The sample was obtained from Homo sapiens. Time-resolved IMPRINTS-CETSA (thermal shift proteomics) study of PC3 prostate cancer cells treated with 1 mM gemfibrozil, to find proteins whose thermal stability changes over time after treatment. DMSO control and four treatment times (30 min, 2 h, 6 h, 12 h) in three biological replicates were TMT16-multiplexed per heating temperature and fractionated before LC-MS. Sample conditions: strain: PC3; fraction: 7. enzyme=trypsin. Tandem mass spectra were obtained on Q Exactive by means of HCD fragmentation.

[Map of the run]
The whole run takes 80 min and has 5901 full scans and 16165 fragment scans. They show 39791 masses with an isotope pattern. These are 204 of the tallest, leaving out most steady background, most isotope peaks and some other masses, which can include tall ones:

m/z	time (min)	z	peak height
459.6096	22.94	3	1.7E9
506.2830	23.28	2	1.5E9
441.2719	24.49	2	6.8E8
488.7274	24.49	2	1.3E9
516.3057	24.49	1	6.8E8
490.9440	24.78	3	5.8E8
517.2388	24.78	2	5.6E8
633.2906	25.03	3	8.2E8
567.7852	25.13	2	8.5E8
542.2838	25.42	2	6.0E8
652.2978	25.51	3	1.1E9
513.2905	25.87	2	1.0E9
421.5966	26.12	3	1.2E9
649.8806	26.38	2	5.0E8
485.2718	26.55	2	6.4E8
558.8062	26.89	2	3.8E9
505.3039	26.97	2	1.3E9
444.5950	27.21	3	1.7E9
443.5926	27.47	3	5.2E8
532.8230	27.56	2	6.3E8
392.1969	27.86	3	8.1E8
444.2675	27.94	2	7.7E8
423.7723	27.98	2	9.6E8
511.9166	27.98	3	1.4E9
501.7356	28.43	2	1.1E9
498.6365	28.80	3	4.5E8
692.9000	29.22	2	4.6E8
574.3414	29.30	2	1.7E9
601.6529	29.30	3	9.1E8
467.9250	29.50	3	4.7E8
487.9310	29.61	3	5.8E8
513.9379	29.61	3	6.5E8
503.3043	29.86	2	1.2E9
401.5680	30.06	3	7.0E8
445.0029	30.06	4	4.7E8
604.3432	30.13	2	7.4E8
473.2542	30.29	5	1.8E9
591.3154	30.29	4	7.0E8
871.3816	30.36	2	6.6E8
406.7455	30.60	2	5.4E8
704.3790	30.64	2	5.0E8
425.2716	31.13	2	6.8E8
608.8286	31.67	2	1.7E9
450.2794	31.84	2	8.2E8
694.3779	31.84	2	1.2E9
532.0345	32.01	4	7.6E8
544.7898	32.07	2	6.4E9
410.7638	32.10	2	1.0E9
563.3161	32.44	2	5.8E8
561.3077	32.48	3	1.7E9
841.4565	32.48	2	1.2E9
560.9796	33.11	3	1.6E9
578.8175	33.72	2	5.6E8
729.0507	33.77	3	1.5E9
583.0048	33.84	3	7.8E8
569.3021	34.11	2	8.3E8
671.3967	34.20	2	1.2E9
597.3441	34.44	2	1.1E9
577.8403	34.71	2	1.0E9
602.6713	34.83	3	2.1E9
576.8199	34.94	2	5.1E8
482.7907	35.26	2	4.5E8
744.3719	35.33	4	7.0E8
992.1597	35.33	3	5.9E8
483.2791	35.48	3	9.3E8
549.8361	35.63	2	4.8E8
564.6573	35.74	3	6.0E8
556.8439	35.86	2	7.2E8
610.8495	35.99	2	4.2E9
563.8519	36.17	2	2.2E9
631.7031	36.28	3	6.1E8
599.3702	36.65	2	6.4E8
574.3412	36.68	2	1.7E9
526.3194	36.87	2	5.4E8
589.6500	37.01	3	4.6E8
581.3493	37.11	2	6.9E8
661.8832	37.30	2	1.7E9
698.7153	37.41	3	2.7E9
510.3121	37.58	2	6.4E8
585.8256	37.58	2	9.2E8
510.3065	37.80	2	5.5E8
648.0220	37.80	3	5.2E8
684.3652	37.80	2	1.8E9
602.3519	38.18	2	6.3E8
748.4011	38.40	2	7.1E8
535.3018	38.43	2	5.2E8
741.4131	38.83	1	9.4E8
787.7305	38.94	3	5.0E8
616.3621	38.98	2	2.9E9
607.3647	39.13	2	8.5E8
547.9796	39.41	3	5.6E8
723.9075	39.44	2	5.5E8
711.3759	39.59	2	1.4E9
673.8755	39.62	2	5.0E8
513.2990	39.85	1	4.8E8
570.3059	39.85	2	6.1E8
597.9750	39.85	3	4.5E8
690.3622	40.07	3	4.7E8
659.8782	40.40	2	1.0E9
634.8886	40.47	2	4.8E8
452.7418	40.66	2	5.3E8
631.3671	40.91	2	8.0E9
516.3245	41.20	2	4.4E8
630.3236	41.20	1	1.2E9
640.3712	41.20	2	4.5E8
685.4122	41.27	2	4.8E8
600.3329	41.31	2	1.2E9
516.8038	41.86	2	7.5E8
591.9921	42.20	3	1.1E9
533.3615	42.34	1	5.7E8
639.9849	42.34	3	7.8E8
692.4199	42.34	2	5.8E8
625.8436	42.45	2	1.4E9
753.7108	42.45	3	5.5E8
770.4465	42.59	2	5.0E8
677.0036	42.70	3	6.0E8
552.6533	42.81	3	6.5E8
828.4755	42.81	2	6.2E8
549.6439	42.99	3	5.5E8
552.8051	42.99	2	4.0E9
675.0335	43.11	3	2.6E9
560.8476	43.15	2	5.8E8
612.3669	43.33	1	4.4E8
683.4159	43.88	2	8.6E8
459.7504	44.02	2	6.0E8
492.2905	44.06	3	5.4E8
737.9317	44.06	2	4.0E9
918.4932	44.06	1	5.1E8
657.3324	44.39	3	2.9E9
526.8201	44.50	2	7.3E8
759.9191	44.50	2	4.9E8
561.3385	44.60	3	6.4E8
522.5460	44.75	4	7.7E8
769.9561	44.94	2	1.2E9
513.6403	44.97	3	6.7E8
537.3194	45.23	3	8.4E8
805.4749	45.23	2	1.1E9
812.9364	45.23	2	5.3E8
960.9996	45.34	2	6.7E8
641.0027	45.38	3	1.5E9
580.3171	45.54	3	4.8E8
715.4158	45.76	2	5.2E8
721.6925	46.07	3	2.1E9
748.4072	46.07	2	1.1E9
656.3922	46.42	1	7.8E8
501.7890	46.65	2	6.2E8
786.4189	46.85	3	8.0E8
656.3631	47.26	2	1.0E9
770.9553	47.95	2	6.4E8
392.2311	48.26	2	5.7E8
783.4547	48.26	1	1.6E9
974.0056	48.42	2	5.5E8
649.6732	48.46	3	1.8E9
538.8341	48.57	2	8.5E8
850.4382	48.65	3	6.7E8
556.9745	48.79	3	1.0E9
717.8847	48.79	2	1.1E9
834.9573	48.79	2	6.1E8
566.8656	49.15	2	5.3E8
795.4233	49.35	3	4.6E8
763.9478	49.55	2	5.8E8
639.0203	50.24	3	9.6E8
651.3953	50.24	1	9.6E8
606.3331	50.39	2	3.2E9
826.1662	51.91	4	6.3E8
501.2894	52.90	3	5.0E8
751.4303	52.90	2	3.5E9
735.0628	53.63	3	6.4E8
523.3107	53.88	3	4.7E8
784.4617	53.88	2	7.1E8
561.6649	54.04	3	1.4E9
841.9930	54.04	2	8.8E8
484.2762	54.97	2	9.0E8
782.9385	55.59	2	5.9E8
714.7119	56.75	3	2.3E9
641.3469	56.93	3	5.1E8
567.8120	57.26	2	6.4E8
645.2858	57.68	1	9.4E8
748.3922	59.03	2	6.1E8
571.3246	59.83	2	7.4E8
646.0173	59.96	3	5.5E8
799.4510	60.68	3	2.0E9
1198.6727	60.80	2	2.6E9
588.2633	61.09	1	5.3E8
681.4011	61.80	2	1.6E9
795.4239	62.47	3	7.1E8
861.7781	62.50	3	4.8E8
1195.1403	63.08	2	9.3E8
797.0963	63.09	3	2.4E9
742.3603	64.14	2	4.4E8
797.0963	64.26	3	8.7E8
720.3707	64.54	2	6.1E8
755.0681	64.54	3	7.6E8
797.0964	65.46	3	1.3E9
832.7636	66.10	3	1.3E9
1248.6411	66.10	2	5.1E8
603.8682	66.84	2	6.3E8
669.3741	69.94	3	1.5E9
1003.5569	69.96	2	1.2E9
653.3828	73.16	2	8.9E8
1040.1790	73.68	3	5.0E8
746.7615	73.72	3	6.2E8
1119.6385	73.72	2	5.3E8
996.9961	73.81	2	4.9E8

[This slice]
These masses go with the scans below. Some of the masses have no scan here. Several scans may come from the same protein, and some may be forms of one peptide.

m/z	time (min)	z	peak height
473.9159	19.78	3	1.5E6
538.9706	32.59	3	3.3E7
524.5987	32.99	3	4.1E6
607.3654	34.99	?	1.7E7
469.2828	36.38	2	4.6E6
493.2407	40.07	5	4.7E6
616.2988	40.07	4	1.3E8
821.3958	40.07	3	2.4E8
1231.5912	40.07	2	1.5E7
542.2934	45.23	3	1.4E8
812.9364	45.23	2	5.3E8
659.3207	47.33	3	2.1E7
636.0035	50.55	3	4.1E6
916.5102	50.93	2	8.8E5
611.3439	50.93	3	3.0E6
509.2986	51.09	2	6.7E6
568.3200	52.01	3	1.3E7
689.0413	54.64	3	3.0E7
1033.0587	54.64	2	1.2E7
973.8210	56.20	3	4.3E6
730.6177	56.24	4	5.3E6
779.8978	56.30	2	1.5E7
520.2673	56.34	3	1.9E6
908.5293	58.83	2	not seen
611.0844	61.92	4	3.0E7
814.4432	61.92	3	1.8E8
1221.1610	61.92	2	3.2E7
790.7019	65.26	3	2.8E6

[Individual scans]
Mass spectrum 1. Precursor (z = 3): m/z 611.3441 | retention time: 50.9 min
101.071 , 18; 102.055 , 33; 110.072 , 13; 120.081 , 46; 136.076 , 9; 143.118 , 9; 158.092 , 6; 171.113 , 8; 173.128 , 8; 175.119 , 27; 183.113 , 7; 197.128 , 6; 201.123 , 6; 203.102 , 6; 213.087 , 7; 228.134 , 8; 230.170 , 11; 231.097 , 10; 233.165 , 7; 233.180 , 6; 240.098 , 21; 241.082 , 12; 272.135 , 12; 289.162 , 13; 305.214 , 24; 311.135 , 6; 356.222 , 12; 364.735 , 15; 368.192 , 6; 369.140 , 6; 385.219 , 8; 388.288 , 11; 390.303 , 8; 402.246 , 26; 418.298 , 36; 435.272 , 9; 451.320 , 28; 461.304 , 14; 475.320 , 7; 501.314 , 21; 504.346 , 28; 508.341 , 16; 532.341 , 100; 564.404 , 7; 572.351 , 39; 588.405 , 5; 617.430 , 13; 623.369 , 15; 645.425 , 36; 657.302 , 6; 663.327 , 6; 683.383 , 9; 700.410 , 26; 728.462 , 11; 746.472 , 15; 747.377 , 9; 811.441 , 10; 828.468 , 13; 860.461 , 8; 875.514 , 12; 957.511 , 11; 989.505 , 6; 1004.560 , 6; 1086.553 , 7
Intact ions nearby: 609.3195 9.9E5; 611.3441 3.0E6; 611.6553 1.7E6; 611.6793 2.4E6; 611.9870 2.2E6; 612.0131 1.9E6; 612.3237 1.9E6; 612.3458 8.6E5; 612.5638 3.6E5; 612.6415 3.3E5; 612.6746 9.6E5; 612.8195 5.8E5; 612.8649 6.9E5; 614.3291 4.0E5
Assigned peaks: y1 +R = 175.119, y2 +N = 289.162, y3 +L = 402.246, y4 +V = 501.314, y5 +A = 572.351, y6 +Q = 700.410, y7 +Q = 828.468, y8 +E = 957.511, y9 +E = 1086.553, b1 +(tmtpro)-L = 418.298, b2 +N = 532.341, b3 +I = 645.425, b4 +T = 746.472, b5 +E = 875.514, b6 +E = 1004.560, y1-NH3 = 158.092, y2-NH3 = 272.135, y3-NH3 = 385.219, y6-NH3 = 683.383, y7-NH3 = 811.441, b4-H2O = 728.462, a1 = 390.303, a2 = 504.346, a3 = 617.430, internal AV-CO = 143.118, internal AV = 171.113, internal TE-CO = 203.102, internal TE-H2O = 213.087, internal NI = 228.134, internal TE = 231.097, imm Q = 101.071, imm E = 102.055, intact tag = 305.214
Rank 1: (tmtpro)-LNITEEQQAVLNR
Confidence in the match: confident, 99%
Alternatives: n/a
Protein: Echinoderm microtubule-associated protein-like 1 (EML1, O00423)

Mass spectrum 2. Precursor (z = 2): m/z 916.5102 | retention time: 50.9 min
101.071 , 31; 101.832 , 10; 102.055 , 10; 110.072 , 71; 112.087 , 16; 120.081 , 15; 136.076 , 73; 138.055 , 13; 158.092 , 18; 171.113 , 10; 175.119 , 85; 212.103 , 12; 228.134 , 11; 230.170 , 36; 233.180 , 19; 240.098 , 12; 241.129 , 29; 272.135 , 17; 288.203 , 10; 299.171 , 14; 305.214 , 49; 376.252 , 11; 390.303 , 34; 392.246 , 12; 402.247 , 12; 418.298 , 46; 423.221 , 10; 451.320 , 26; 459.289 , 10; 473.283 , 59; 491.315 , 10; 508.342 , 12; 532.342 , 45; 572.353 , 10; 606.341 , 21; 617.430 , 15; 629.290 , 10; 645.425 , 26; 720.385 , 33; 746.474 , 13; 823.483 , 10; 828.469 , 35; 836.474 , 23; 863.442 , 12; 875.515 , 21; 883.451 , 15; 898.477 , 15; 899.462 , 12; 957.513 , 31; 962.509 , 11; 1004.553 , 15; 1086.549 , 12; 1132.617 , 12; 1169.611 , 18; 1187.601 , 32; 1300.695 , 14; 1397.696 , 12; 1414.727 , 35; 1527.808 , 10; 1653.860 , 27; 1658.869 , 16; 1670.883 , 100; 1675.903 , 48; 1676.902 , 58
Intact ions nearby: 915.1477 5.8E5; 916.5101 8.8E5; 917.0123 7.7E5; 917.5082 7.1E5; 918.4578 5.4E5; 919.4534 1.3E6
The same neutral mass as scan 1, in a different charge state and at about the same time. Shared peaks include that scan's b5, b6, y1, y3, y5, y7, y8 and y9.
Assigned peaks: y1 +R = 175.119, y3 +LN = 402.247, y5 +AV = 572.353, y7 +QQ = 828.469, y8 +E = 957.513, y9 +E = 1086.549, y10 +T = 1187.601, y11 +I = 1300.695, y12 +N = 1414.727, b1 +(tmtpro)-L = 418.298, b2 +N = 532.342, b3 +I = 645.425, b4 +T = 746.474, b5 +E = 875.515, b6 +E = 1004.553, b7 +Q = 1132.617, y1-NH3 = 158.092, y2-NH3 = 272.135, y12-NH3 = 1397.696, a1 = 390.303, a3 = 617.430, internal QAV = 299.171, imm Q = 101.071, imm E = 102.055, imm R-NH3 = 112.087, intact tag = 305.214
Rank 1: (tmtpro)-LNITEEQQAVLNR
Confidence in the match: confident, 98%
Alternatives: n/a
Protein: Echinoderm microtubule-associated protein-like 1 (EML1, O00423)

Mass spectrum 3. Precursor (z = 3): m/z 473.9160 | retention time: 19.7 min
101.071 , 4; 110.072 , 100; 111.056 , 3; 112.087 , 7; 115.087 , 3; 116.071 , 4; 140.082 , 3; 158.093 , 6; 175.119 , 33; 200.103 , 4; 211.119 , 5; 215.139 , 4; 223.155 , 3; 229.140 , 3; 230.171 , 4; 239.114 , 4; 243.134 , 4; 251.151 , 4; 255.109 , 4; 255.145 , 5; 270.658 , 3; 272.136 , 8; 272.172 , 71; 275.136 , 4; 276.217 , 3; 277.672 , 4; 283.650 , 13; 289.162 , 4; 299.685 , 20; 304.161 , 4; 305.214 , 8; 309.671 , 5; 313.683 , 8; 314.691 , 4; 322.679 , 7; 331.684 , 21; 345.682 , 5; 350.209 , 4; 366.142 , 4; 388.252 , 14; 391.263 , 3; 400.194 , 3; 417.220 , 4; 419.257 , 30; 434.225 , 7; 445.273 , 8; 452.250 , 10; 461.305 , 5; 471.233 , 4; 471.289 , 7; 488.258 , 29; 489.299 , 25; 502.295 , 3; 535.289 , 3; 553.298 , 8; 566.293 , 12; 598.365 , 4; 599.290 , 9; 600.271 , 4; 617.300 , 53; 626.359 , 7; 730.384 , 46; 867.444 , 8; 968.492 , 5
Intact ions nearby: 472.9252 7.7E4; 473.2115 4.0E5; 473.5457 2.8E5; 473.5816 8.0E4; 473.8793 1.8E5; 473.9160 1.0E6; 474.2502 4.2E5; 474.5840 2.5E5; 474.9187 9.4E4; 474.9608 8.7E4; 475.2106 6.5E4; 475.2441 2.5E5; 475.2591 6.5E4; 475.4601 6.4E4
Assigned peaks: y1 +R = 175.119, y2 +N = 289.162, y3 +Q = 417.220, y4 +A = 488.258, y5 +E = 617.300, y6 +L = 730.384, y7 +H = 867.444, y7 2+ = 434.225, y8 +T = 968.492, b1 +(tmtpro)-M(ox) = 452.250, b2 +T = 553.298, b3 2+ +H = 345.682, b7 2+ = 566.293, y1-NH3 = 158.093, y2-NH3 = 272.136, y3-NH3 = 400.194, y4-NH3 = 471.233, y5-H2O = 599.290, y5-NH3 = 600.271, b2-CH4SO = 489.299, b2-H2O = 535.289, b3-CH4SO = 626.359, internal AQ = 200.103, internal TH-CO = 211.119, internal LE-CO = 215.139, internal HL-CO = 223.155, internal TH = 239.114, internal LE = 243.134, internal HL = 251.151, imm Q = 101.071, imm H = 110.072, imm R-NH3 = 112.087, intact tag = 305.214
Rank 1: (tmtpro)-M(ox)THLEAQNR
Confidence in the match: confident, 99%
Alternatives: n/a
Protein: PDZ and LIM domain protein 1 (PDLIM1, O00151) (or a close relative)

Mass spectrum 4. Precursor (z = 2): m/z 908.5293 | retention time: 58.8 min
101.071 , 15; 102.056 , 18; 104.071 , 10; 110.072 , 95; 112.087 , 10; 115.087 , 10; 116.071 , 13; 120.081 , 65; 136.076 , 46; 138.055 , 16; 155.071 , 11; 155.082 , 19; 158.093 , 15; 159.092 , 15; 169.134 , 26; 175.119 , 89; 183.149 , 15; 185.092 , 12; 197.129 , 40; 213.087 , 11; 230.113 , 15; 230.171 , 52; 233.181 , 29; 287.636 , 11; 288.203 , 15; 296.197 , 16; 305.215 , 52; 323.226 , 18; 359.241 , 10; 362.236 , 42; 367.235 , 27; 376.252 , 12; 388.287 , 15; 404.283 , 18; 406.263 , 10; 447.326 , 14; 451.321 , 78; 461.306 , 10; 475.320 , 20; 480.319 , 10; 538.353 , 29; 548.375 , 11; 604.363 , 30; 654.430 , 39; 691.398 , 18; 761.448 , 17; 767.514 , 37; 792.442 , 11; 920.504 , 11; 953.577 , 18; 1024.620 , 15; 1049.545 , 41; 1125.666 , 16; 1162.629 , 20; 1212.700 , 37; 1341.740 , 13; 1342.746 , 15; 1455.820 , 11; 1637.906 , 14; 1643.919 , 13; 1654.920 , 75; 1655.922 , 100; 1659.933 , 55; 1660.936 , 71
Assigned peaks: y1 +R = 175.119, y2 +I = 288.203, y3 +A = 359.241, y6 +PVV = 654.430, y7 +I = 767.514, y9 +GE = 953.577, y10 +A = 1024.620, y11 +T = 1125.666, y12 +S = 1212.700, y13 +E = 1341.740, b1 +(tmtpro)-G = 362.236, b2 +L = 475.320, b3 +E = 604.363, b4 +S = 691.398, b5 +T = 792.442, b7 +AG = 920.504, b8 +E = 1049.545, b9 +I = 1162.629, y1-NH3 = 158.093, a2 = 447.326, internal TAG = 230.113, internal PVV = 296.197, internal PVVA = 367.235, internal PVVAI = 480.319, imm E = 102.056, imm R-NH3 = 112.087, intact tag = 305.215, y13 isotope = 1342.746
Rank 1: (tmtpro)-GLESTAGEIPVVAIR
Confidence in the match: confident, 99%
Alternatives: n/a
Protein: Protein disulfide-isomerase A3 (PDIA3, P30101)

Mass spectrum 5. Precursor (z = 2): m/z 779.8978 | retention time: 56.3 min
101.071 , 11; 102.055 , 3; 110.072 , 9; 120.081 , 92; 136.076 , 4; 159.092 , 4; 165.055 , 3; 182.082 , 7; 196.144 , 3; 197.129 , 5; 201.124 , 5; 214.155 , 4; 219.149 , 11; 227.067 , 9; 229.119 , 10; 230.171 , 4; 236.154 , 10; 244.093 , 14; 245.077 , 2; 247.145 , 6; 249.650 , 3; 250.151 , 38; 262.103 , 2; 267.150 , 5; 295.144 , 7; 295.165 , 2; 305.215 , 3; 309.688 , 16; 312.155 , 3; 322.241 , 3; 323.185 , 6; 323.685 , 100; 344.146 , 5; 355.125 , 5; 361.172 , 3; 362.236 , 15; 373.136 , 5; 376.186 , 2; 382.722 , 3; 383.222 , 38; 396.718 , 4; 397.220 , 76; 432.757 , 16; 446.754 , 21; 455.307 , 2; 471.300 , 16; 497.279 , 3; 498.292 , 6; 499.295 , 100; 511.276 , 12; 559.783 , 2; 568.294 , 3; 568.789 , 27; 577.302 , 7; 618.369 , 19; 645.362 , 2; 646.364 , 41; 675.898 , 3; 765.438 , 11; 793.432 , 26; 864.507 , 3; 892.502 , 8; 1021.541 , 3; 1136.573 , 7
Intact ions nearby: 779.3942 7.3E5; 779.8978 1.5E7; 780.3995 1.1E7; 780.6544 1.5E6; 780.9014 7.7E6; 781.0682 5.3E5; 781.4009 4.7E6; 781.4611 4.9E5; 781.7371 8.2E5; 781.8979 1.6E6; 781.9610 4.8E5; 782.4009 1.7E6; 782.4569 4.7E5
Assigned peaks: y1 +Y = 182.082, y2 +I = 295.165, b1 +(tmtpro)-G = 362.236, b2 +H = 499.295, b3 +F = 646.364, b4 +F = 793.432, b5 +V = 892.502, b5 2+ = 446.754, b6 +E = 1021.541, b6 2+ = 511.276, b7 +D = 1136.573, b7 2+ = 568.789, b7-H2O 2+ = 559.783, a2 = 471.300, a3 = 618.369, a4 = 765.438, a5 = 864.507, internal VE-CO = 201.124, internal FV-CO = 219.149, internal ED-H2O = 227.067, internal VE = 229.119, internal DQ = 244.093, internal ED = 245.077, internal FV = 247.145, internal FF-CO = 267.150, internal FF = 295.144, internal VED = 344.146, internal EDQ-H2O = 355.125, internal EDQ = 373.136, internal FVE = 376.186, imm Q = 101.071, imm E = 102.055, imm H = 110.072, imm F = 120.081, imm Y = 136.076, intact tag = 305.215
Rank 1: (tmtpro)-GHFFVEDQIY
Confidence in the match: confident, 99%
Alternatives: n/a
Protein: PDZ and LIM domain protein 1 (PDLIM1, O00151)

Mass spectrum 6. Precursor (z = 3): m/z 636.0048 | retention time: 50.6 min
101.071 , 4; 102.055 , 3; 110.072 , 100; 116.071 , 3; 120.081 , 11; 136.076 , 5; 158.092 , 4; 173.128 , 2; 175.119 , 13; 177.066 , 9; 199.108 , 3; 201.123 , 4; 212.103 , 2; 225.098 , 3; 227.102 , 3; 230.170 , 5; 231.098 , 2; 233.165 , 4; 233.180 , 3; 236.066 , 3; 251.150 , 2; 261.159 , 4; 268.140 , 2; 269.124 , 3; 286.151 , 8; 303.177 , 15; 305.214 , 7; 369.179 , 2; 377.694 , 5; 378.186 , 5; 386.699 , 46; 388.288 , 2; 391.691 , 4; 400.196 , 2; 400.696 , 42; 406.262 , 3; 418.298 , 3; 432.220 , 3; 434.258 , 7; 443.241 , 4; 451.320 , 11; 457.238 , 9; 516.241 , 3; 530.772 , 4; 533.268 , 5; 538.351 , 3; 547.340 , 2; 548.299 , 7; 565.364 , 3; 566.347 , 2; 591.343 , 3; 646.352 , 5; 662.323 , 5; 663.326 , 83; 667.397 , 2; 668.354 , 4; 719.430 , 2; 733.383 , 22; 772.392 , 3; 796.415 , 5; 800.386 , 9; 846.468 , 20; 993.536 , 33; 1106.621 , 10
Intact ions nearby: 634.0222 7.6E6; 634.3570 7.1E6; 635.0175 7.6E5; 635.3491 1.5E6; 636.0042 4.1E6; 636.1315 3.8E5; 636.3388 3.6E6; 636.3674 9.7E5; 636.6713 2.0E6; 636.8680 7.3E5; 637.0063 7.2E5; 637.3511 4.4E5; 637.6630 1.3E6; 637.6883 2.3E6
Assigned peaks: y1 +R = 175.119, y2 +Q = 303.177, y3 +E = 432.220, y4 +T = 533.268, y5 +L = 646.352, y6 +S = 733.383, y7 +L = 846.468, y8 +F = 993.536, y9 +L = 1106.621, b1 +(tmtpro)-E = 434.258, b2 +N = 548.299, b3 +D = 663.326, b4 +H = 800.386, b4 2+ = 400.696, b5 2+ +L = 457.238, b6 2+ +F = 530.772, y1-NH3 = 158.092, y2-NH3 = 286.151, y4-NH3 = 516.241, b4-H2O 2+ = 391.691, a1 = 406.262, a4 = 772.392, internal LS-CO = 173.128, internal LS = 201.123, internal TE = 231.098, internal LF-CO = 233.165, internal HL = 251.150, internal LF = 261.159, imm Q = 101.071, imm E = 102.055, imm H = 110.072, imm F = 120.081, intact tag = 305.214
Rank 1: (tmtpro)-ENDHLFLSLTEQR
Confidence in the match: confident, 99%
Alternatives: n/a
Protein: Calcium-binding and coiled-coil domain-containing protein 2 (CALCOCO2, Q13137)

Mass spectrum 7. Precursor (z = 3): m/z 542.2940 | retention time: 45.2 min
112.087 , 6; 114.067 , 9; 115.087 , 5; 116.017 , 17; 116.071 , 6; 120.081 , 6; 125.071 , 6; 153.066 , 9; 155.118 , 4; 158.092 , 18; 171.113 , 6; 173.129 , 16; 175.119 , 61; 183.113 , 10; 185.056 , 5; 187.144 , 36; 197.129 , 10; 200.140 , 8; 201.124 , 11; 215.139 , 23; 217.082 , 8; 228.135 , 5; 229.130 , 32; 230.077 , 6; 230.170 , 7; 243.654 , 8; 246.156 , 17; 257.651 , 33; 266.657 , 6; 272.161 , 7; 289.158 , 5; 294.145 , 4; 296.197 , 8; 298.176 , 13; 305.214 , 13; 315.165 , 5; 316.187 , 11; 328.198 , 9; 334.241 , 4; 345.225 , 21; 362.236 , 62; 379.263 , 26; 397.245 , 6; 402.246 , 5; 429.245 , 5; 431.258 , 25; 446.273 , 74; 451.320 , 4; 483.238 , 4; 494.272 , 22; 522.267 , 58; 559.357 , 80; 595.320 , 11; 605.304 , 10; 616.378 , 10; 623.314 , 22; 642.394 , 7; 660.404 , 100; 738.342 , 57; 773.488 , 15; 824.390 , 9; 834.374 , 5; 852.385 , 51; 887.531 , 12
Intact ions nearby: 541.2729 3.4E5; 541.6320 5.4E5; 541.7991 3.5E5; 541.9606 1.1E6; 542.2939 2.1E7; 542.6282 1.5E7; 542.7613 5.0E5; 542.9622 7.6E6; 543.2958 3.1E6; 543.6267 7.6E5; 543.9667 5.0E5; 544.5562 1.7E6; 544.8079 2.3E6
Assigned peaks: y1 +R = 175.119, y2 +A = 246.156, y3 +V = 345.225, y4 +T = 446.273, y5 +L = 559.357, y6 +T = 660.404, y7 +L = 773.488, y8 +N = 887.531, b1 +(tmtpro)-G = 362.236, b2 +C(cam) = 522.267, b3 +T = 623.314, b4 +D = 738.342, b5 +N = 852.385, y1-NH3 = 158.092, y2-NH3 = 229.130, y3-NH3 = 328.198, y4-NH3 = 429.245, y6-H2O = 642.394, b3-H2O = 605.304, b5-H2O = 834.374, a1 = 334.241, a2 = 494.272, a3 = 595.320, a5 = 824.390, internal VA = 171.113, internal TV-CO = 173.129, internal TV-H2O = 183.113, internal LT-CO = 187.144, internal LT-H2O = 197.129, internal NL-CO = 200.140, internal TV = 201.124, internal LT = 215.139, internal TD = 217.082, internal NL = 228.135, internal DN = 230.077, internal TVA = 272.161, internal TLT-H2O = 298.176, internal TLT = 316.187, imm R-NH3 = 112.087, intact tag = 305.214
Rank 1: (tmtpro)-GC(cam)TDNLTLTVAR
Confidence in the match: confident, 99%
Alternatives: n/a
Protein: PDZ and LIM domain protein 1 (PDLIM1, O00151)

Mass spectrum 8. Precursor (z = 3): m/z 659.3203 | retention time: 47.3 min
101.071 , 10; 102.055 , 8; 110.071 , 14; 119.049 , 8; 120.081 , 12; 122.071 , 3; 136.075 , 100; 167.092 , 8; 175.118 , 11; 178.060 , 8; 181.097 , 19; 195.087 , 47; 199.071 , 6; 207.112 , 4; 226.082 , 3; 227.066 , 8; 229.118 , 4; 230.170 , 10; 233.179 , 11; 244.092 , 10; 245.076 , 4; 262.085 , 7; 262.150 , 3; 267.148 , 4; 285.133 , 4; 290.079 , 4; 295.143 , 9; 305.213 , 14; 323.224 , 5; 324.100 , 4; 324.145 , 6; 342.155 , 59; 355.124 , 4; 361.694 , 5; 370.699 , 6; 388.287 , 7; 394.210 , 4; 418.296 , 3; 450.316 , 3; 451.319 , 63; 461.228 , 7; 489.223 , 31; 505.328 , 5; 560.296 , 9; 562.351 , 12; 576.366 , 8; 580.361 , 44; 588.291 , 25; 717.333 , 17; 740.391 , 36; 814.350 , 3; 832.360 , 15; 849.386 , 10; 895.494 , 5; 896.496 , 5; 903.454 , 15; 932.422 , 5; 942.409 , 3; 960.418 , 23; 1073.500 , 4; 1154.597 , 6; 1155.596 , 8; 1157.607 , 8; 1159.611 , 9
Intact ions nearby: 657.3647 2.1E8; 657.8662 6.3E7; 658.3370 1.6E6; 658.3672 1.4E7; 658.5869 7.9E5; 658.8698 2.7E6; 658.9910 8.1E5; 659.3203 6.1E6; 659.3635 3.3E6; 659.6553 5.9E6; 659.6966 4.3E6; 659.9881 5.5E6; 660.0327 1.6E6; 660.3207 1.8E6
Assigned peaks: y1 +K(tmtpro) = 451.319, y2 +E = 580.361, y3 +C(cam) = 740.391, y3 2+ = 370.699, y4 +Y = 903.454, b2 +GH = 195.087, b3 +F = 342.155, b4 +F = 489.223, b5 +V = 588.291, b6 +E = 717.333, b7 +D = 832.360, b8 +Q = 960.418, b9 +I = 1073.500, y2-H2O = 562.351, y3-H2O 2+ = 361.694, b3-H2O = 324.145, b7-H2O = 814.350, b8-H2O = 942.409, a2 = 167.092, a4 = 461.228, a5 = 560.296, a8 = 932.422, internal ED-H2O = 227.066, internal VE = 229.118, internal DQ = 244.092, internal ED = 245.076, internal C(cam)E-CO = 262.085, internal FF-CO = 267.148, internal HF = 285.133, internal C(cam)E = 290.079, internal FF = 295.143, internal YC(cam) = 324.100, internal FFV = 394.210, imm Q = 101.071, imm E = 102.055, imm H = 110.071, imm F = 120.081, imm Y = 136.075, intact tag = 305.213
Rank 1: GHFFVEDQIYC(cam)EK(tmtpro)
Confidence in the match: confident, 99%
Alternatives: n/a
Protein: PDZ and LIM domain protein 1 (PDLIM1, O00151)

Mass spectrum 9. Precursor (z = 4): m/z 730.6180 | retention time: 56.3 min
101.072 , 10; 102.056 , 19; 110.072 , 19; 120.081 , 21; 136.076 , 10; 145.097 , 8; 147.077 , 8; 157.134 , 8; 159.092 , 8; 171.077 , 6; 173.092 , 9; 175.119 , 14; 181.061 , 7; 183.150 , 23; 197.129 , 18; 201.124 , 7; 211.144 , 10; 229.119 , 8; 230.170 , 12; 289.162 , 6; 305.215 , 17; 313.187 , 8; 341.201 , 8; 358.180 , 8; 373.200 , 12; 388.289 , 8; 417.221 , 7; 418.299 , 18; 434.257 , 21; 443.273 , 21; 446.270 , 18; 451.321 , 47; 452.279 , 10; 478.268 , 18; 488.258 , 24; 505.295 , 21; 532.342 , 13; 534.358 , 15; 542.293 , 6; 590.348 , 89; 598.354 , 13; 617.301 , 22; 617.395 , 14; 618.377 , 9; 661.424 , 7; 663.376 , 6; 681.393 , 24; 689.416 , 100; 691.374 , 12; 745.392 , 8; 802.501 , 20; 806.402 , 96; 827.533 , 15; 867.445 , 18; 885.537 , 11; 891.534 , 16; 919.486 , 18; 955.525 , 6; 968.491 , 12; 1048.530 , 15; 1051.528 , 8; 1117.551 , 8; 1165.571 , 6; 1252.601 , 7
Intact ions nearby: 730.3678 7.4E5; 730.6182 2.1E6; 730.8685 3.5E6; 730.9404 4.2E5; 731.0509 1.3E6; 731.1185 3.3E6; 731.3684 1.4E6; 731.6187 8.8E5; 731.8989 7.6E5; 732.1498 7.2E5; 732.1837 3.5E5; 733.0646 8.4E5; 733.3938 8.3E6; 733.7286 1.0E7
Compared with scan 3, this peptide measures about 1499.72 Da heavier. The peaks in common include scan 3's y1, y2, y3, y4, y5, y7 and y8.
Assigned peaks: y1 +R = 175.119, y2 +N = 289.162, y3 +Q = 417.221, y4 +A = 488.258, y5 +E = 617.301, y7 +HL = 867.445, y8 +T = 968.491, b1 +(tmtpro)-I = 418.299, b3 +GD = 590.348, b4 +V = 689.416, b5 +I = 802.501, y9-CH4SO = 1051.528, y10-CH4SO = 1165.571, y11-CH4SO = 1252.601, b6-H2O = 885.537, a4 = 661.424, imm Q = 101.072, imm E = 102.056, imm H = 110.072, intact tag = 305.215
Rank 1: (tmtpro)-IGDVITAIDGENTSNM(ox)THLEAQNR
Confidence in the match: fairly confident, 90%
Alternatives: n/a
Protein: PDZ and LIM domain protein 1 (PDLIM1, O00151)

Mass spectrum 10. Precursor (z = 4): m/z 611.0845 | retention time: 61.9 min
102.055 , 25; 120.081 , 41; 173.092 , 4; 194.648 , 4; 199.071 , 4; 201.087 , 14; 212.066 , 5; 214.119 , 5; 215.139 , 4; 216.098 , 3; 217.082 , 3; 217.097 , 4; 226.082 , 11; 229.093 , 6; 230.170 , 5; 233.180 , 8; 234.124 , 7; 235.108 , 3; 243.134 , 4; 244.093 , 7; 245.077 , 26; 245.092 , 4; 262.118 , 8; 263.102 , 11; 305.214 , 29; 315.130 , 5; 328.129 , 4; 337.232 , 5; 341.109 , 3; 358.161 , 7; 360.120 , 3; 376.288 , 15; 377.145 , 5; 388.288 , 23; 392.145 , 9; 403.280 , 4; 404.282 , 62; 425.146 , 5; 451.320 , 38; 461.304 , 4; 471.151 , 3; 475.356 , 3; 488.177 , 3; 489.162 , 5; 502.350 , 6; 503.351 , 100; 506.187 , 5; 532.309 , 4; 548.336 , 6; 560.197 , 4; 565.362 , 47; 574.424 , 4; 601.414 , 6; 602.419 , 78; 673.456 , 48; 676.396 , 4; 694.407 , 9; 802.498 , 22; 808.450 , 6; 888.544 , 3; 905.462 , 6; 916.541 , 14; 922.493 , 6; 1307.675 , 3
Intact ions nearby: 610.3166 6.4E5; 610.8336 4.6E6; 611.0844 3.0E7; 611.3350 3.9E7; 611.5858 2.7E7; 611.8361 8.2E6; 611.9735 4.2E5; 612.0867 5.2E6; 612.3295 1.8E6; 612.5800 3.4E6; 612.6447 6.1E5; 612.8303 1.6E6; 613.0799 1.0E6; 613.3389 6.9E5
Assigned peaks: y1 +K(tmtpro) = 451.320, y2 +N = 565.362, y3 +E = 694.407, y4 +N = 808.450, y5 +N = 922.493, b1 +(tmtpro)-V = 404.282, b2 +V = 503.351, b3 +V = 602.419, b4 +A = 673.456, b5 +E = 802.498, b6 +N = 916.541, b9 +FDE = 1307.675, y2-NH3 = 548.336, y3-H2O = 676.396, y5-NH3 = 905.462, a1 = 376.288, a2 = 475.356, a3 = 574.424, a6 = 888.544, internal AE-CO = 173.092, internal AE = 201.087, internal VN = 214.119, internal EI-CO = 215.139, internal EN-CO = 216.098, internal DE-CO = 217.082, internal EN-H2O = 226.082, internal NN = 229.093, internal NF-CO = 234.124, internal FD-CO = 235.108, internal EI = 243.134, internal EN = 244.093, internal DE = 245.077, internal NF = 262.118, internal FD = 263.102, internal AEN = 315.130, internal DEI = 358.161, internal NFD = 377.145, internal FDE = 392.145, internal ENFD = 506.187, imm E = 102.055, imm F = 120.081, intact tag = 305.214
Rank 1: (tmtpro)-VVVAENFDEIVNNENK(tmtpro)
Confidence in the match: confident, 99%
Alternatives: n/a
Protein: Protein disulfide-isomerase A3 (PDIA3, P30101)

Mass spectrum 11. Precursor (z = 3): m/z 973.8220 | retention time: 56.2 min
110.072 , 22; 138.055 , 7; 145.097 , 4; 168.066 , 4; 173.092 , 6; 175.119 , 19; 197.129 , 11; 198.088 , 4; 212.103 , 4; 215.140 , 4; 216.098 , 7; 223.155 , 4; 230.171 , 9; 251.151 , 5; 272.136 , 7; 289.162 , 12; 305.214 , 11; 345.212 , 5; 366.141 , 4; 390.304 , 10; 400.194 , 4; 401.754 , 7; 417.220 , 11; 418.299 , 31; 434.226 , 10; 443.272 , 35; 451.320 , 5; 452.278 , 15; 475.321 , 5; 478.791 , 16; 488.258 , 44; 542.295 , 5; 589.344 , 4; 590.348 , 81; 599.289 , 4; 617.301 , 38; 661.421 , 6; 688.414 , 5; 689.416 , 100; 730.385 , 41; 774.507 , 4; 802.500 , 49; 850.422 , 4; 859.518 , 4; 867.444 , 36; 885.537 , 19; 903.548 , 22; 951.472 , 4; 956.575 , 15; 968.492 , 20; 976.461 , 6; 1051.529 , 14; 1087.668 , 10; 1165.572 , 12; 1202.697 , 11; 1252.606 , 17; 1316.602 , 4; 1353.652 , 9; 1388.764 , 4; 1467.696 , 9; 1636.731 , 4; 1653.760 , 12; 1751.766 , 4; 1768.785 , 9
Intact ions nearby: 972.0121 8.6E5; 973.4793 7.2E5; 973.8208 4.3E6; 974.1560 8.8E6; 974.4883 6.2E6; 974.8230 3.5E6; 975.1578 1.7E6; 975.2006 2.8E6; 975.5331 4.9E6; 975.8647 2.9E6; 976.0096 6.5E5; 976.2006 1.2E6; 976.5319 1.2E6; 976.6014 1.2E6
Same neutral mass as scan 9, in a different charge state and at about the same time. Recurring here: scan 9's b5, y1, y2, y3, y4, y5, y7 and y8.
Assigned peaks: y1 +R = 175.119, y2 +N = 289.162, y3 +Q = 417.220, y4 +A = 488.258, y5 +E = 617.301, y6 +L = 730.385, y7 +H = 867.444, y7 2+ = 434.226, y8 +T = 968.492, y11 +SNM(ox) = 1316.602, b1 +(tmtpro)-I = 418.299, b2 +G = 475.321, b3 +D = 590.348, b4 +V = 689.416, b5 +I = 802.500, b6 +T = 903.548, b8 +AI = 1087.668, b9 +D = 1202.697, b11 +GE = 1388.764, y2-NH3 = 272.136, y3-NH3 = 400.194, y5-H2O = 599.289, y7-NH3 = 850.422, y8-NH3 = 951.472, y9-CH4SO = 1051.529, y10-CH4SO = 1165.572, y11-CH4SO = 1252.606, y12-CH4SO = 1353.652, y13-CH4SO = 1467.696, y15-CH4SO = 1653.760, y16-CH4SO = 1768.785, b6-H2O = 885.537, b7-H2O = 956.575, a1 = 390.304, a4 = 661.421, a5 = 774.507, internal TA-CO = 145.097, internal TA = 173.092, internal IT-H2O = 197.129, internal NT-H2O = 198.088, internal IT = 215.140, internal NT = 216.098, internal HL-CO = 223.155, internal HL = 251.151, imm H = 110.072, intact tag = 305.214
Rank 1: (tmtpro)-IGDVITAIDGENTSNM(ox)THLEAQNR
Confidence in the match: confident, 99%
Alternatives: n/a
Protein: PDZ and LIM domain protein 1 (PDLIM1, O00151)

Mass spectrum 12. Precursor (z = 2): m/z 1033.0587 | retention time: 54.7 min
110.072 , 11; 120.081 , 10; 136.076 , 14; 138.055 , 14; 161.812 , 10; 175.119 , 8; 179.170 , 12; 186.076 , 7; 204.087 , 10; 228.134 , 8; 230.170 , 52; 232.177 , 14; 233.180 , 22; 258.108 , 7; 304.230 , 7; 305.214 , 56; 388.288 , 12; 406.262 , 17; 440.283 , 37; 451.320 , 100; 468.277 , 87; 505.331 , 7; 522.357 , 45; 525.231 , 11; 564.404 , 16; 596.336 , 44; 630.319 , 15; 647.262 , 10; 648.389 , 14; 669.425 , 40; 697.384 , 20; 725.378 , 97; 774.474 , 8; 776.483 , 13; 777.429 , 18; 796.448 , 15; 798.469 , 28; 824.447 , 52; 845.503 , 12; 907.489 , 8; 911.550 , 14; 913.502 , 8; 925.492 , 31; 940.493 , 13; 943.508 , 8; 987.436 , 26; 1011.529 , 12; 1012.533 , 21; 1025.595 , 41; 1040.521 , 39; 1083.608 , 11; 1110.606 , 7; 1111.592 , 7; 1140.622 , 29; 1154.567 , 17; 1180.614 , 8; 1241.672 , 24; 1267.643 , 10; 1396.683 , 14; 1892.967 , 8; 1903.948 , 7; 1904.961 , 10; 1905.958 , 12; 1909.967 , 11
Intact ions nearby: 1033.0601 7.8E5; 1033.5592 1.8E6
Assigned peaks: y1 +K(tmtpro) = 451.320, y2 +A = 522.357, y3 +F = 669.425, y4 +E = 798.469, y5 +L = 911.550, y6 +N = 1025.595, y7 +N(deam) = 1140.622, y8 +T = 1241.672, b1 +(tmtpro)-Y = 468.277, b2 +Q = 596.336, b3 +E = 725.378, b4 +V = 824.447, b5 +T = 925.492, b6 +N(deam) = 1040.521, b7 +N = 1154.567, b8 +L = 1267.643, b9 +E = 1396.683, y2-NH3 = 505.331, b5-H2O = 907.489, a1 = 440.283, a3 = 697.384, a4 = 796.448, a6 = 1012.533, internal NL = 228.134, internal QE = 258.108, imm F = 120.081, imm Y = 136.076, intact tag = 305.214
Rank 1: (tmtpro)-YQEVTN(deam)NLEFAK(tmtpro)
Confidence in the match: confident, 99%
Alternatives: n/a
Protein: Caprin-1 (CAPRIN1, Q14444)

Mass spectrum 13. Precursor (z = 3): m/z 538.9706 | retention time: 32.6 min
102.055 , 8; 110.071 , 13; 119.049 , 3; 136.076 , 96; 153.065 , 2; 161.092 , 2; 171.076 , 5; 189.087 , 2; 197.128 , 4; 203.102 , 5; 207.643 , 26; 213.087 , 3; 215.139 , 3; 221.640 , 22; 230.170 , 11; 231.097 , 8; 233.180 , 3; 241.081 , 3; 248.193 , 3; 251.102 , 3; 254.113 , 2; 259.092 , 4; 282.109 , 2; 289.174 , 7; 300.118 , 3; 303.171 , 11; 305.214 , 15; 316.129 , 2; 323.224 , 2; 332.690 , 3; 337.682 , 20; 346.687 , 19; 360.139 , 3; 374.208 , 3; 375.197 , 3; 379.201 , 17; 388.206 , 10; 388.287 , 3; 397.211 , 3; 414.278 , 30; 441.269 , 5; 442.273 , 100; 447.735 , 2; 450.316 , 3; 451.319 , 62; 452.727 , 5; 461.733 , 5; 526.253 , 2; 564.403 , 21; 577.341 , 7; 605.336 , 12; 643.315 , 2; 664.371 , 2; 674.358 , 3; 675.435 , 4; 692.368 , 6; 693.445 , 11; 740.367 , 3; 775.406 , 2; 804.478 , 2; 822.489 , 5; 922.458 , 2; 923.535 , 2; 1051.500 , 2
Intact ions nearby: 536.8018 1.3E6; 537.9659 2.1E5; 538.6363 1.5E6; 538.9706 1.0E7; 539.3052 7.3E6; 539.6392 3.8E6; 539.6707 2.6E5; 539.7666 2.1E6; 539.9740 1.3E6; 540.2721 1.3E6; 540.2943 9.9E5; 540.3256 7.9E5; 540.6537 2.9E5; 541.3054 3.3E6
Assigned peaks: y1 +K(tmtpro) = 451.319, y2 +I = 564.403, y3 +E = 693.445, y4 +E = 822.489, y5 +T = 923.535, b1 +(tmtpro)-H = 442.273, b1 2+ = 221.640, b2 +Y = 605.336, b2 2+ = 303.171, b3 +S = 692.368, b3 2+ = 346.687, b4 2+ +T = 397.211, b5 +E = 922.458, b5 2+ = 461.733, b6 +E = 1051.500, b6 2+ = 526.253, y3-H2O = 675.435, y4-H2O = 804.478, b3-H2O = 674.358, b3-H2O 2+ = 337.682, b4-H2O = 775.406, b4-H2O 2+ = 388.206, b5-H2O 2+ = 452.727, a1 = 414.278, a2 = 577.341, a3 = 664.371, internal ST-CO = 161.092, internal ST-H2O = 171.076, internal ST = 189.087, internal TE-CO = 203.102, internal TE-H2O = 213.087, internal TE = 231.097, internal EE-H2O = 241.081, internal YS = 251.102, internal EE = 259.092, internal TEE = 360.139, imm E = 102.055, imm H = 110.071, imm Y = 136.076, intact tag = 305.214
Rank 1: (tmtpro)-HYSTEEIK(tmtpro)
Confidence in the match: confident, 99%
Alternatives: n/a
Protein: Mitochondrial intermembrane space import and assembly protein 40 (CHCHD4, Q8N4Q1)

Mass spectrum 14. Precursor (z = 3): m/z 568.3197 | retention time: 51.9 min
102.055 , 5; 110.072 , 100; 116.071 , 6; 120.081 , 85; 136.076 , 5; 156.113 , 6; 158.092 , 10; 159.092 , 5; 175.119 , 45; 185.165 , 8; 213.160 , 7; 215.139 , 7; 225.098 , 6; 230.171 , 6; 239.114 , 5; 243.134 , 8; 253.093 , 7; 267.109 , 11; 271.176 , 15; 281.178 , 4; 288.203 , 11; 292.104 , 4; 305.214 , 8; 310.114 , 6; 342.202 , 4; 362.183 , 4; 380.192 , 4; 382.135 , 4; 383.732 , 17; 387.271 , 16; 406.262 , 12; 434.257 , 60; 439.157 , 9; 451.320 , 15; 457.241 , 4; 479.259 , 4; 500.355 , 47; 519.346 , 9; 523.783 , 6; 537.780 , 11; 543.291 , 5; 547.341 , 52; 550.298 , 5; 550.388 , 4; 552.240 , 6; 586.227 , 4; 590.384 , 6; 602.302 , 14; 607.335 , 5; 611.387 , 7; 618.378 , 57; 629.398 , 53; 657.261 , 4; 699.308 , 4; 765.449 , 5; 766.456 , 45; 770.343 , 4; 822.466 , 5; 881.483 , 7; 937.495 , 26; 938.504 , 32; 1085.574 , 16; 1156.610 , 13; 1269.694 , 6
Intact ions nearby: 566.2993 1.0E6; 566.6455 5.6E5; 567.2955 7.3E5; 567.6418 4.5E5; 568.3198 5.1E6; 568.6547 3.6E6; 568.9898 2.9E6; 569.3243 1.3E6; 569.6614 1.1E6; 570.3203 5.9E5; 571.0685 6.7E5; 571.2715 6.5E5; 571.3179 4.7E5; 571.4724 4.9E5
Assigned peaks: y1 +R = 175.119, y2 +I = 288.203, y3 +V = 387.271, y4 +L = 500.355, y5 +E = 629.398, y6 +H = 766.456, y6 2+ = 383.732, y7 +D = 881.483, y8 +G = 938.504, y9 +F = 1085.574, y9 2+ = 543.291, y10 +A = 1156.610, y11 +L = 1269.694, b1 +(tmtpro)-E = 434.257, b2 +L = 547.341, b3 +A = 618.378, b4 +F = 765.449, b5 +G = 822.466, b6 +D = 937.495, b7 2+ +H = 537.780, b8 2+ +E = 602.302, y1-NH3 = 158.092, y2-NH3 = 271.176, y5-H2O = 611.387, a1 = 406.262, a2 = 519.346, a3 = 590.384, internal LV-CO = 185.165, internal LV = 213.160, internal EL-CO = 215.139, internal DH-CO = 225.098, internal HE-CO = 239.114, internal EL = 243.134, internal DH = 253.093, internal HE = 267.109, internal GDH = 310.114, internal ELV = 342.202, internal HEL-H2O = 362.183, internal HEL = 380.192, internal DHE = 382.135, internal GDHE = 439.157, internal HELV = 479.259, imm E = 102.055, imm H = 110.072, imm F = 120.081, intact tag = 305.214
Rank 1: (tmtpro)-ELAFGDHELVIR
Confidence in the match: confident, 99%
Alternatives: n/a
Protein: Sodium/hydrogen exchanger 6 (SLC9A6, Q92581)

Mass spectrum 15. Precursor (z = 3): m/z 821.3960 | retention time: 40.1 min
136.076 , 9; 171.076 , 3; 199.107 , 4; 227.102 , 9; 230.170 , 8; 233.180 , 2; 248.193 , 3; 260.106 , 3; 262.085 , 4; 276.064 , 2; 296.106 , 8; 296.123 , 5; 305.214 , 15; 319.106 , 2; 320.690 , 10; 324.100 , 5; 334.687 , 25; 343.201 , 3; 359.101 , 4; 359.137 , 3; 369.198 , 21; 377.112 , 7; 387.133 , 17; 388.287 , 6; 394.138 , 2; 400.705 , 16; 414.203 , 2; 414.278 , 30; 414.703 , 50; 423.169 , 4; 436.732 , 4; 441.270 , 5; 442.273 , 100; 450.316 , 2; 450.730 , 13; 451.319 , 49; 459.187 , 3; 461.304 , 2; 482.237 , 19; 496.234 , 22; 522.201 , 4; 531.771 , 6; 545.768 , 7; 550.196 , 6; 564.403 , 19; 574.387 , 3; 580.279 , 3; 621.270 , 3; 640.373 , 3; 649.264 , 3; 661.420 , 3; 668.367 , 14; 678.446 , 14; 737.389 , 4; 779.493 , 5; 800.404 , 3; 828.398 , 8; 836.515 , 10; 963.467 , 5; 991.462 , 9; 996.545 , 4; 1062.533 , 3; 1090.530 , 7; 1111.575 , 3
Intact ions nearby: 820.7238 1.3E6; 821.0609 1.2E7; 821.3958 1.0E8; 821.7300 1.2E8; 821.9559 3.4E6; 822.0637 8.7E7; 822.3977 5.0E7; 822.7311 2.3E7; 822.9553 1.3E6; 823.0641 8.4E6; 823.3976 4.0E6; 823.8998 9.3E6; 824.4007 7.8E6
Assigned peaks: y1 +K(tmtpro) = 451.319, y2 +L = 564.403, y3 +N = 678.446, y4 +T = 779.493, y5 +G = 836.515, y6 +C(cam) = 996.545, y7 +D = 1111.575, b1 +(tmtpro)-H = 442.273, b3 +PE = 668.367, b3 2+ = 334.687, b4 +C(cam) = 828.398, b4 2+ = 414.703, b5 +Y = 991.462, b5 2+ = 496.234, b6 +V = 1090.530, b6 2+ = 545.768, y3-NH3 = 661.420, a1 = 414.278, a3 = 640.373, a4 = 800.404, a5 = 963.467, a6 = 1062.533, internal PE-CO = 199.107, internal PE = 227.102, internal VC(cam) = 260.106, internal C(cam)T = 262.085, internal DC(cam) = 276.064, internal C(cam)Y-CO = 296.106, internal C(cam)GT = 319.106, internal C(cam)Y = 324.100, internal C(cam)TD-H2O = 359.101, internal C(cam)TD = 377.112, internal PEC(cam) = 387.133, internal C(cam)YV = 423.169, internal PEC(cam)Y = 550.196, internal PEC(cam)YV = 649.264, imm Y = 136.076, intact tag = 305.214
Rank 1: (tmtpro)-HPEC(cam)YVC(cam)TDC(cam)GTNLK(tmtpro)
Confidence in the match: confident, 99%
Alternatives: n/a
Protein: PDZ and LIM domain protein 1 (PDLIM1, O00151)

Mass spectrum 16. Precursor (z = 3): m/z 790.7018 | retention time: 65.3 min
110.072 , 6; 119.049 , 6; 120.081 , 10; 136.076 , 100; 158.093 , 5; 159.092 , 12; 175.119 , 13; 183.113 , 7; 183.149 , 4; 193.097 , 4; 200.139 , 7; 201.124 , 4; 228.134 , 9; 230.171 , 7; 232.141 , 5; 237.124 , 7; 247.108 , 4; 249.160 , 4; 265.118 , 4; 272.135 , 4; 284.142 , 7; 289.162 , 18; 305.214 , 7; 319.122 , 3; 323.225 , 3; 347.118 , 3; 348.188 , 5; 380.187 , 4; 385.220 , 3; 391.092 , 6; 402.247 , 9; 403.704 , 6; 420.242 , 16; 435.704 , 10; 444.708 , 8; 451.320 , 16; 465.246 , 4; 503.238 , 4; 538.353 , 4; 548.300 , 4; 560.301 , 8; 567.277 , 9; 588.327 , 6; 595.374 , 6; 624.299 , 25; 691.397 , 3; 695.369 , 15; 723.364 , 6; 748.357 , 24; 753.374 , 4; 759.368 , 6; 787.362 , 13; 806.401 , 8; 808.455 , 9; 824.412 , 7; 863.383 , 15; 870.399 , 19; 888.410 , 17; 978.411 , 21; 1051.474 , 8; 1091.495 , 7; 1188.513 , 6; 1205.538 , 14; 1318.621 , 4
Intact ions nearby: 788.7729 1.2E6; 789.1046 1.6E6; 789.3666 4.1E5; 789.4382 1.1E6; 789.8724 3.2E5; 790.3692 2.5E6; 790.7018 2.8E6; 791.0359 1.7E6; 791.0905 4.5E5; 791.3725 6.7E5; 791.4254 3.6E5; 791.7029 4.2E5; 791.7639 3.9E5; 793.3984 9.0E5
Assigned peaks: y1 +R = 175.119, y2 +G = 232.141, y3 +G = 289.162, y4 +I = 402.247, y5 +W = 588.327, y6 +C(cam) = 748.357, y7 +D = 863.383, y8 +D = 978.411, y9 +I = 1091.495, y10 +N = 1205.538, y11 +L = 1318.621, b1 +(tmtpro)-D = 420.242, b2 +M(ox) = 567.277, b3 +G = 624.299, b4 +Y = 787.362, b5 +T = 888.410, b6 +Y = 1051.474, y1-NH3 = 158.093, y3-NH3 = 272.135, y4-NH3 = 385.220, y10-NH3 = 1188.513, b3-CH4SO = 560.301, b4-CH4SO = 723.364, b5-CH4SO = 824.412, b5-H2O = 870.399, a4 = 759.368, internal LN-CO = 200.139, internal LN = 228.134, internal YT-CO = 237.124, internal YT-H2O = 247.108, internal YT = 265.118, internal C(cam)W-CO = 319.122, internal C(cam)W = 347.118, internal DDC(cam) = 391.092, imm Y = 136.076, imm W = 159.092, intact tag = 305.214
Rank 1: (tmtpro)-DM(ox)GYTYLNIDDC(cam)WIGGR via the M+1 peak
Confidence in the match: confident, 99%
Alternatives: n/a
Protein: Alpha-N-acetylgalactosaminidase (NAGA, P17050)

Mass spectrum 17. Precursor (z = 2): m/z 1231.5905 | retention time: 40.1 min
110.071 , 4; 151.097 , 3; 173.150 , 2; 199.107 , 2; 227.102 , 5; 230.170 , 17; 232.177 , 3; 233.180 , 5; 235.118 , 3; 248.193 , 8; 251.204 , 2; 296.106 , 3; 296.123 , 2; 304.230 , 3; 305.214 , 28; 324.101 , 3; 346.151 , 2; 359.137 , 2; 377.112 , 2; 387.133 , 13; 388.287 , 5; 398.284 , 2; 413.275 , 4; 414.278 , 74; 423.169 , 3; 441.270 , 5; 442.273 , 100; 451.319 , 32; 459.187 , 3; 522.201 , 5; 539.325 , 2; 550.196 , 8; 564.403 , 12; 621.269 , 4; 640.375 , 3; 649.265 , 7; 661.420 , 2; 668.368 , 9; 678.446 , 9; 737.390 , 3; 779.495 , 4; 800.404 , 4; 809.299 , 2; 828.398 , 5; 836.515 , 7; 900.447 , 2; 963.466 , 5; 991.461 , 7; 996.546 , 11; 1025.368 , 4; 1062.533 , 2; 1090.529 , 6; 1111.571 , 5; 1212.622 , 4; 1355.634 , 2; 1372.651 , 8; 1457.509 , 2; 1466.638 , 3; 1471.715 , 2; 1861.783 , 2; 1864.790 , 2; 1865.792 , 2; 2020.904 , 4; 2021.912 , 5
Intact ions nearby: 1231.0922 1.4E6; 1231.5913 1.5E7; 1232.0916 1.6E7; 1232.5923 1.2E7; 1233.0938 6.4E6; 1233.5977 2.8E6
The same neutral mass as scan 15, at another charge and at about the same time. The peaks in common include that scan's b6, y1, y2, y3, y4, y5, y6 and y7.
Assigned peaks: y1 +K(tmtpro) = 451.319, y2 +L = 564.403, y3 +N = 678.446, y4 +T = 779.495, y5 +G = 836.515, y6 +C(cam) = 996.546, y7 +D = 1111.571, y8 +T = 1212.622, y9 +C(cam) = 1372.651, y10 +V = 1471.715, y14 = 2020.904, b1 +(tmtpro)-H = 442.273, b2 +P = 539.325, b3 +E = 668.368, b4 +C(cam) = 828.398, b5 +Y = 991.461, b6 +V = 1090.529, b9 +C(cam)TD = 1466.638, y3-NH3 = 661.420, y9-NH3 = 1355.634, a1 = 414.278, a3 = 640.375, a4 = 800.404, a5 = 963.466, a6 = 1062.533, internal PE-CO = 199.107, internal PE = 227.102, internal C(cam)Y-CO = 296.106, internal C(cam)Y = 324.101, internal C(cam)TD = 377.112, internal PEC(cam) = 387.133, internal C(cam)YV = 423.169, internal PEC(cam)Y = 550.196, internal PEC(cam)YV = 649.265, internal PEC(cam)YVC(cam) = 809.299, imm H = 110.071, intact tag = 305.214, y14 isotope = 2021.912
Rank 1: (tmtpro)-HPEC(cam)YVC(cam)TDC(cam)GTNLK(tmtpro)
Confidence in the match: confident, 99%
Alternatives: n/a
Protein: PDZ and LIM domain protein 1 (PDLIM1, O00151)

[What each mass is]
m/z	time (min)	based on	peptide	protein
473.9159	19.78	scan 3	(tmtpro)-M(ox)THLEAQNR	PDLIM1 (or a close relative)
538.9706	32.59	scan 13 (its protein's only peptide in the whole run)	(tmtpro)-HYSTEEIK(tmtpro)	CHCHD4 (rests on one peptide)
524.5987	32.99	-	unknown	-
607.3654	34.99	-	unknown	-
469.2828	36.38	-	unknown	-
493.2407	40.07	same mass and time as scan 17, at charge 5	(tmtpro)-HPEC(cam)YVC(cam)TDC(cam)GTNLK(tmtpro)	PDLIM1
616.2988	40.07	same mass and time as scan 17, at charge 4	(tmtpro)-HPEC(cam)YVC(cam)TDC(cam)GTNLK(tmtpro)	PDLIM1
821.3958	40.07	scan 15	(tmtpro)-HPEC(cam)YVC(cam)TDC(cam)GTNLK(tmtpro)	PDLIM1
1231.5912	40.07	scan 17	(tmtpro)-HPEC(cam)YVC(cam)TDC(cam)GTNLK(tmtpro)	PDLIM1
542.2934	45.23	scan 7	(tmtpro)-GC(cam)TDNLTLTVAR	PDLIM1
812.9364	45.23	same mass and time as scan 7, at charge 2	(tmtpro)-GC(cam)TDNLTLTVAR	PDLIM1
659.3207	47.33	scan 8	GHFFVEDQIYC(cam)EK(tmtpro)	PDLIM1
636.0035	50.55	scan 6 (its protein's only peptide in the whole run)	(tmtpro)-ENDHLFLSLTEQR	CALCOCO2 (rests on one peptide)
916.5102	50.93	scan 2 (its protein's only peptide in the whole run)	(tmtpro)-LNITEEQQAVLNR	EML1 (rests on one peptide)
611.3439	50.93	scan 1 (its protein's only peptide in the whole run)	(tmtpro)-LNITEEQQAVLNR	EML1 (rests on one peptide)
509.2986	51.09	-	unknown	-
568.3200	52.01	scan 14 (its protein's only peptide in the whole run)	(tmtpro)-ELAFGDHELVIR	SLC9A6 (rests on one peptide)
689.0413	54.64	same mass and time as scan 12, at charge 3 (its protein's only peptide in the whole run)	(tmtpro)-YQEVTN(deam)NLEFAK(tmtpro)	CAPRIN1 (rests on one peptide)
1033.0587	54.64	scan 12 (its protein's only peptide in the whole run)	(tmtpro)-YQEVTN(deam)NLEFAK(tmtpro)	CAPRIN1 (rests on one peptide)
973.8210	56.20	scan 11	(tmtpro)-IGDVITAIDGENTSNM(ox)THLEAQNR	PDLIM1
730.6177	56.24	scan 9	(tmtpro)-IGDVITAIDGENTSNM(ox)THLEAQNR	PDLIM1
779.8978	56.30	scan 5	(tmtpro)-GHFFVEDQIY	PDLIM1
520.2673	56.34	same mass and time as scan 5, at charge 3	(tmtpro)-GHFFVEDQIY	PDLIM1
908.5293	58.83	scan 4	(tmtpro)-GLESTAGEIPVVAIR	PDIA3
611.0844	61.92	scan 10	(tmtpro)-VVVAENFDEIVNNENK(tmtpro)	PDIA3
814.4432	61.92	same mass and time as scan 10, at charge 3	(tmtpro)-VVVAENFDEIVNNENK(tmtpro)	PDIA3
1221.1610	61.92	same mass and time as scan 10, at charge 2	(tmtpro)-VVVAENFDEIVNNENK(tmtpro)	PDIA3
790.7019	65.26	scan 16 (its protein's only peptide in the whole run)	(tmtpro)-DM(ox)GYTYLNIDDC(cam)WIGGR via the M+1 peak	NAGA (rests on one peptide)

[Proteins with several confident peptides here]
- Scans 3, 5, 7, 8, 9, 11, 15 and 17: 6 peptides of PDZ and LIM domain protein 1 (PDLIM1, O00151). These scans cover residues 46-69, 72-83, 280-294 and 297-309 of its 329 residues. 1 of the peptides could also come from a close relative.
- Scans 4 and 10: 2 peptides of Protein disulfide-isomerase A3 (PDIA3, P30101). These scans cover residues 315-329 and 380-395 of its 505 residues.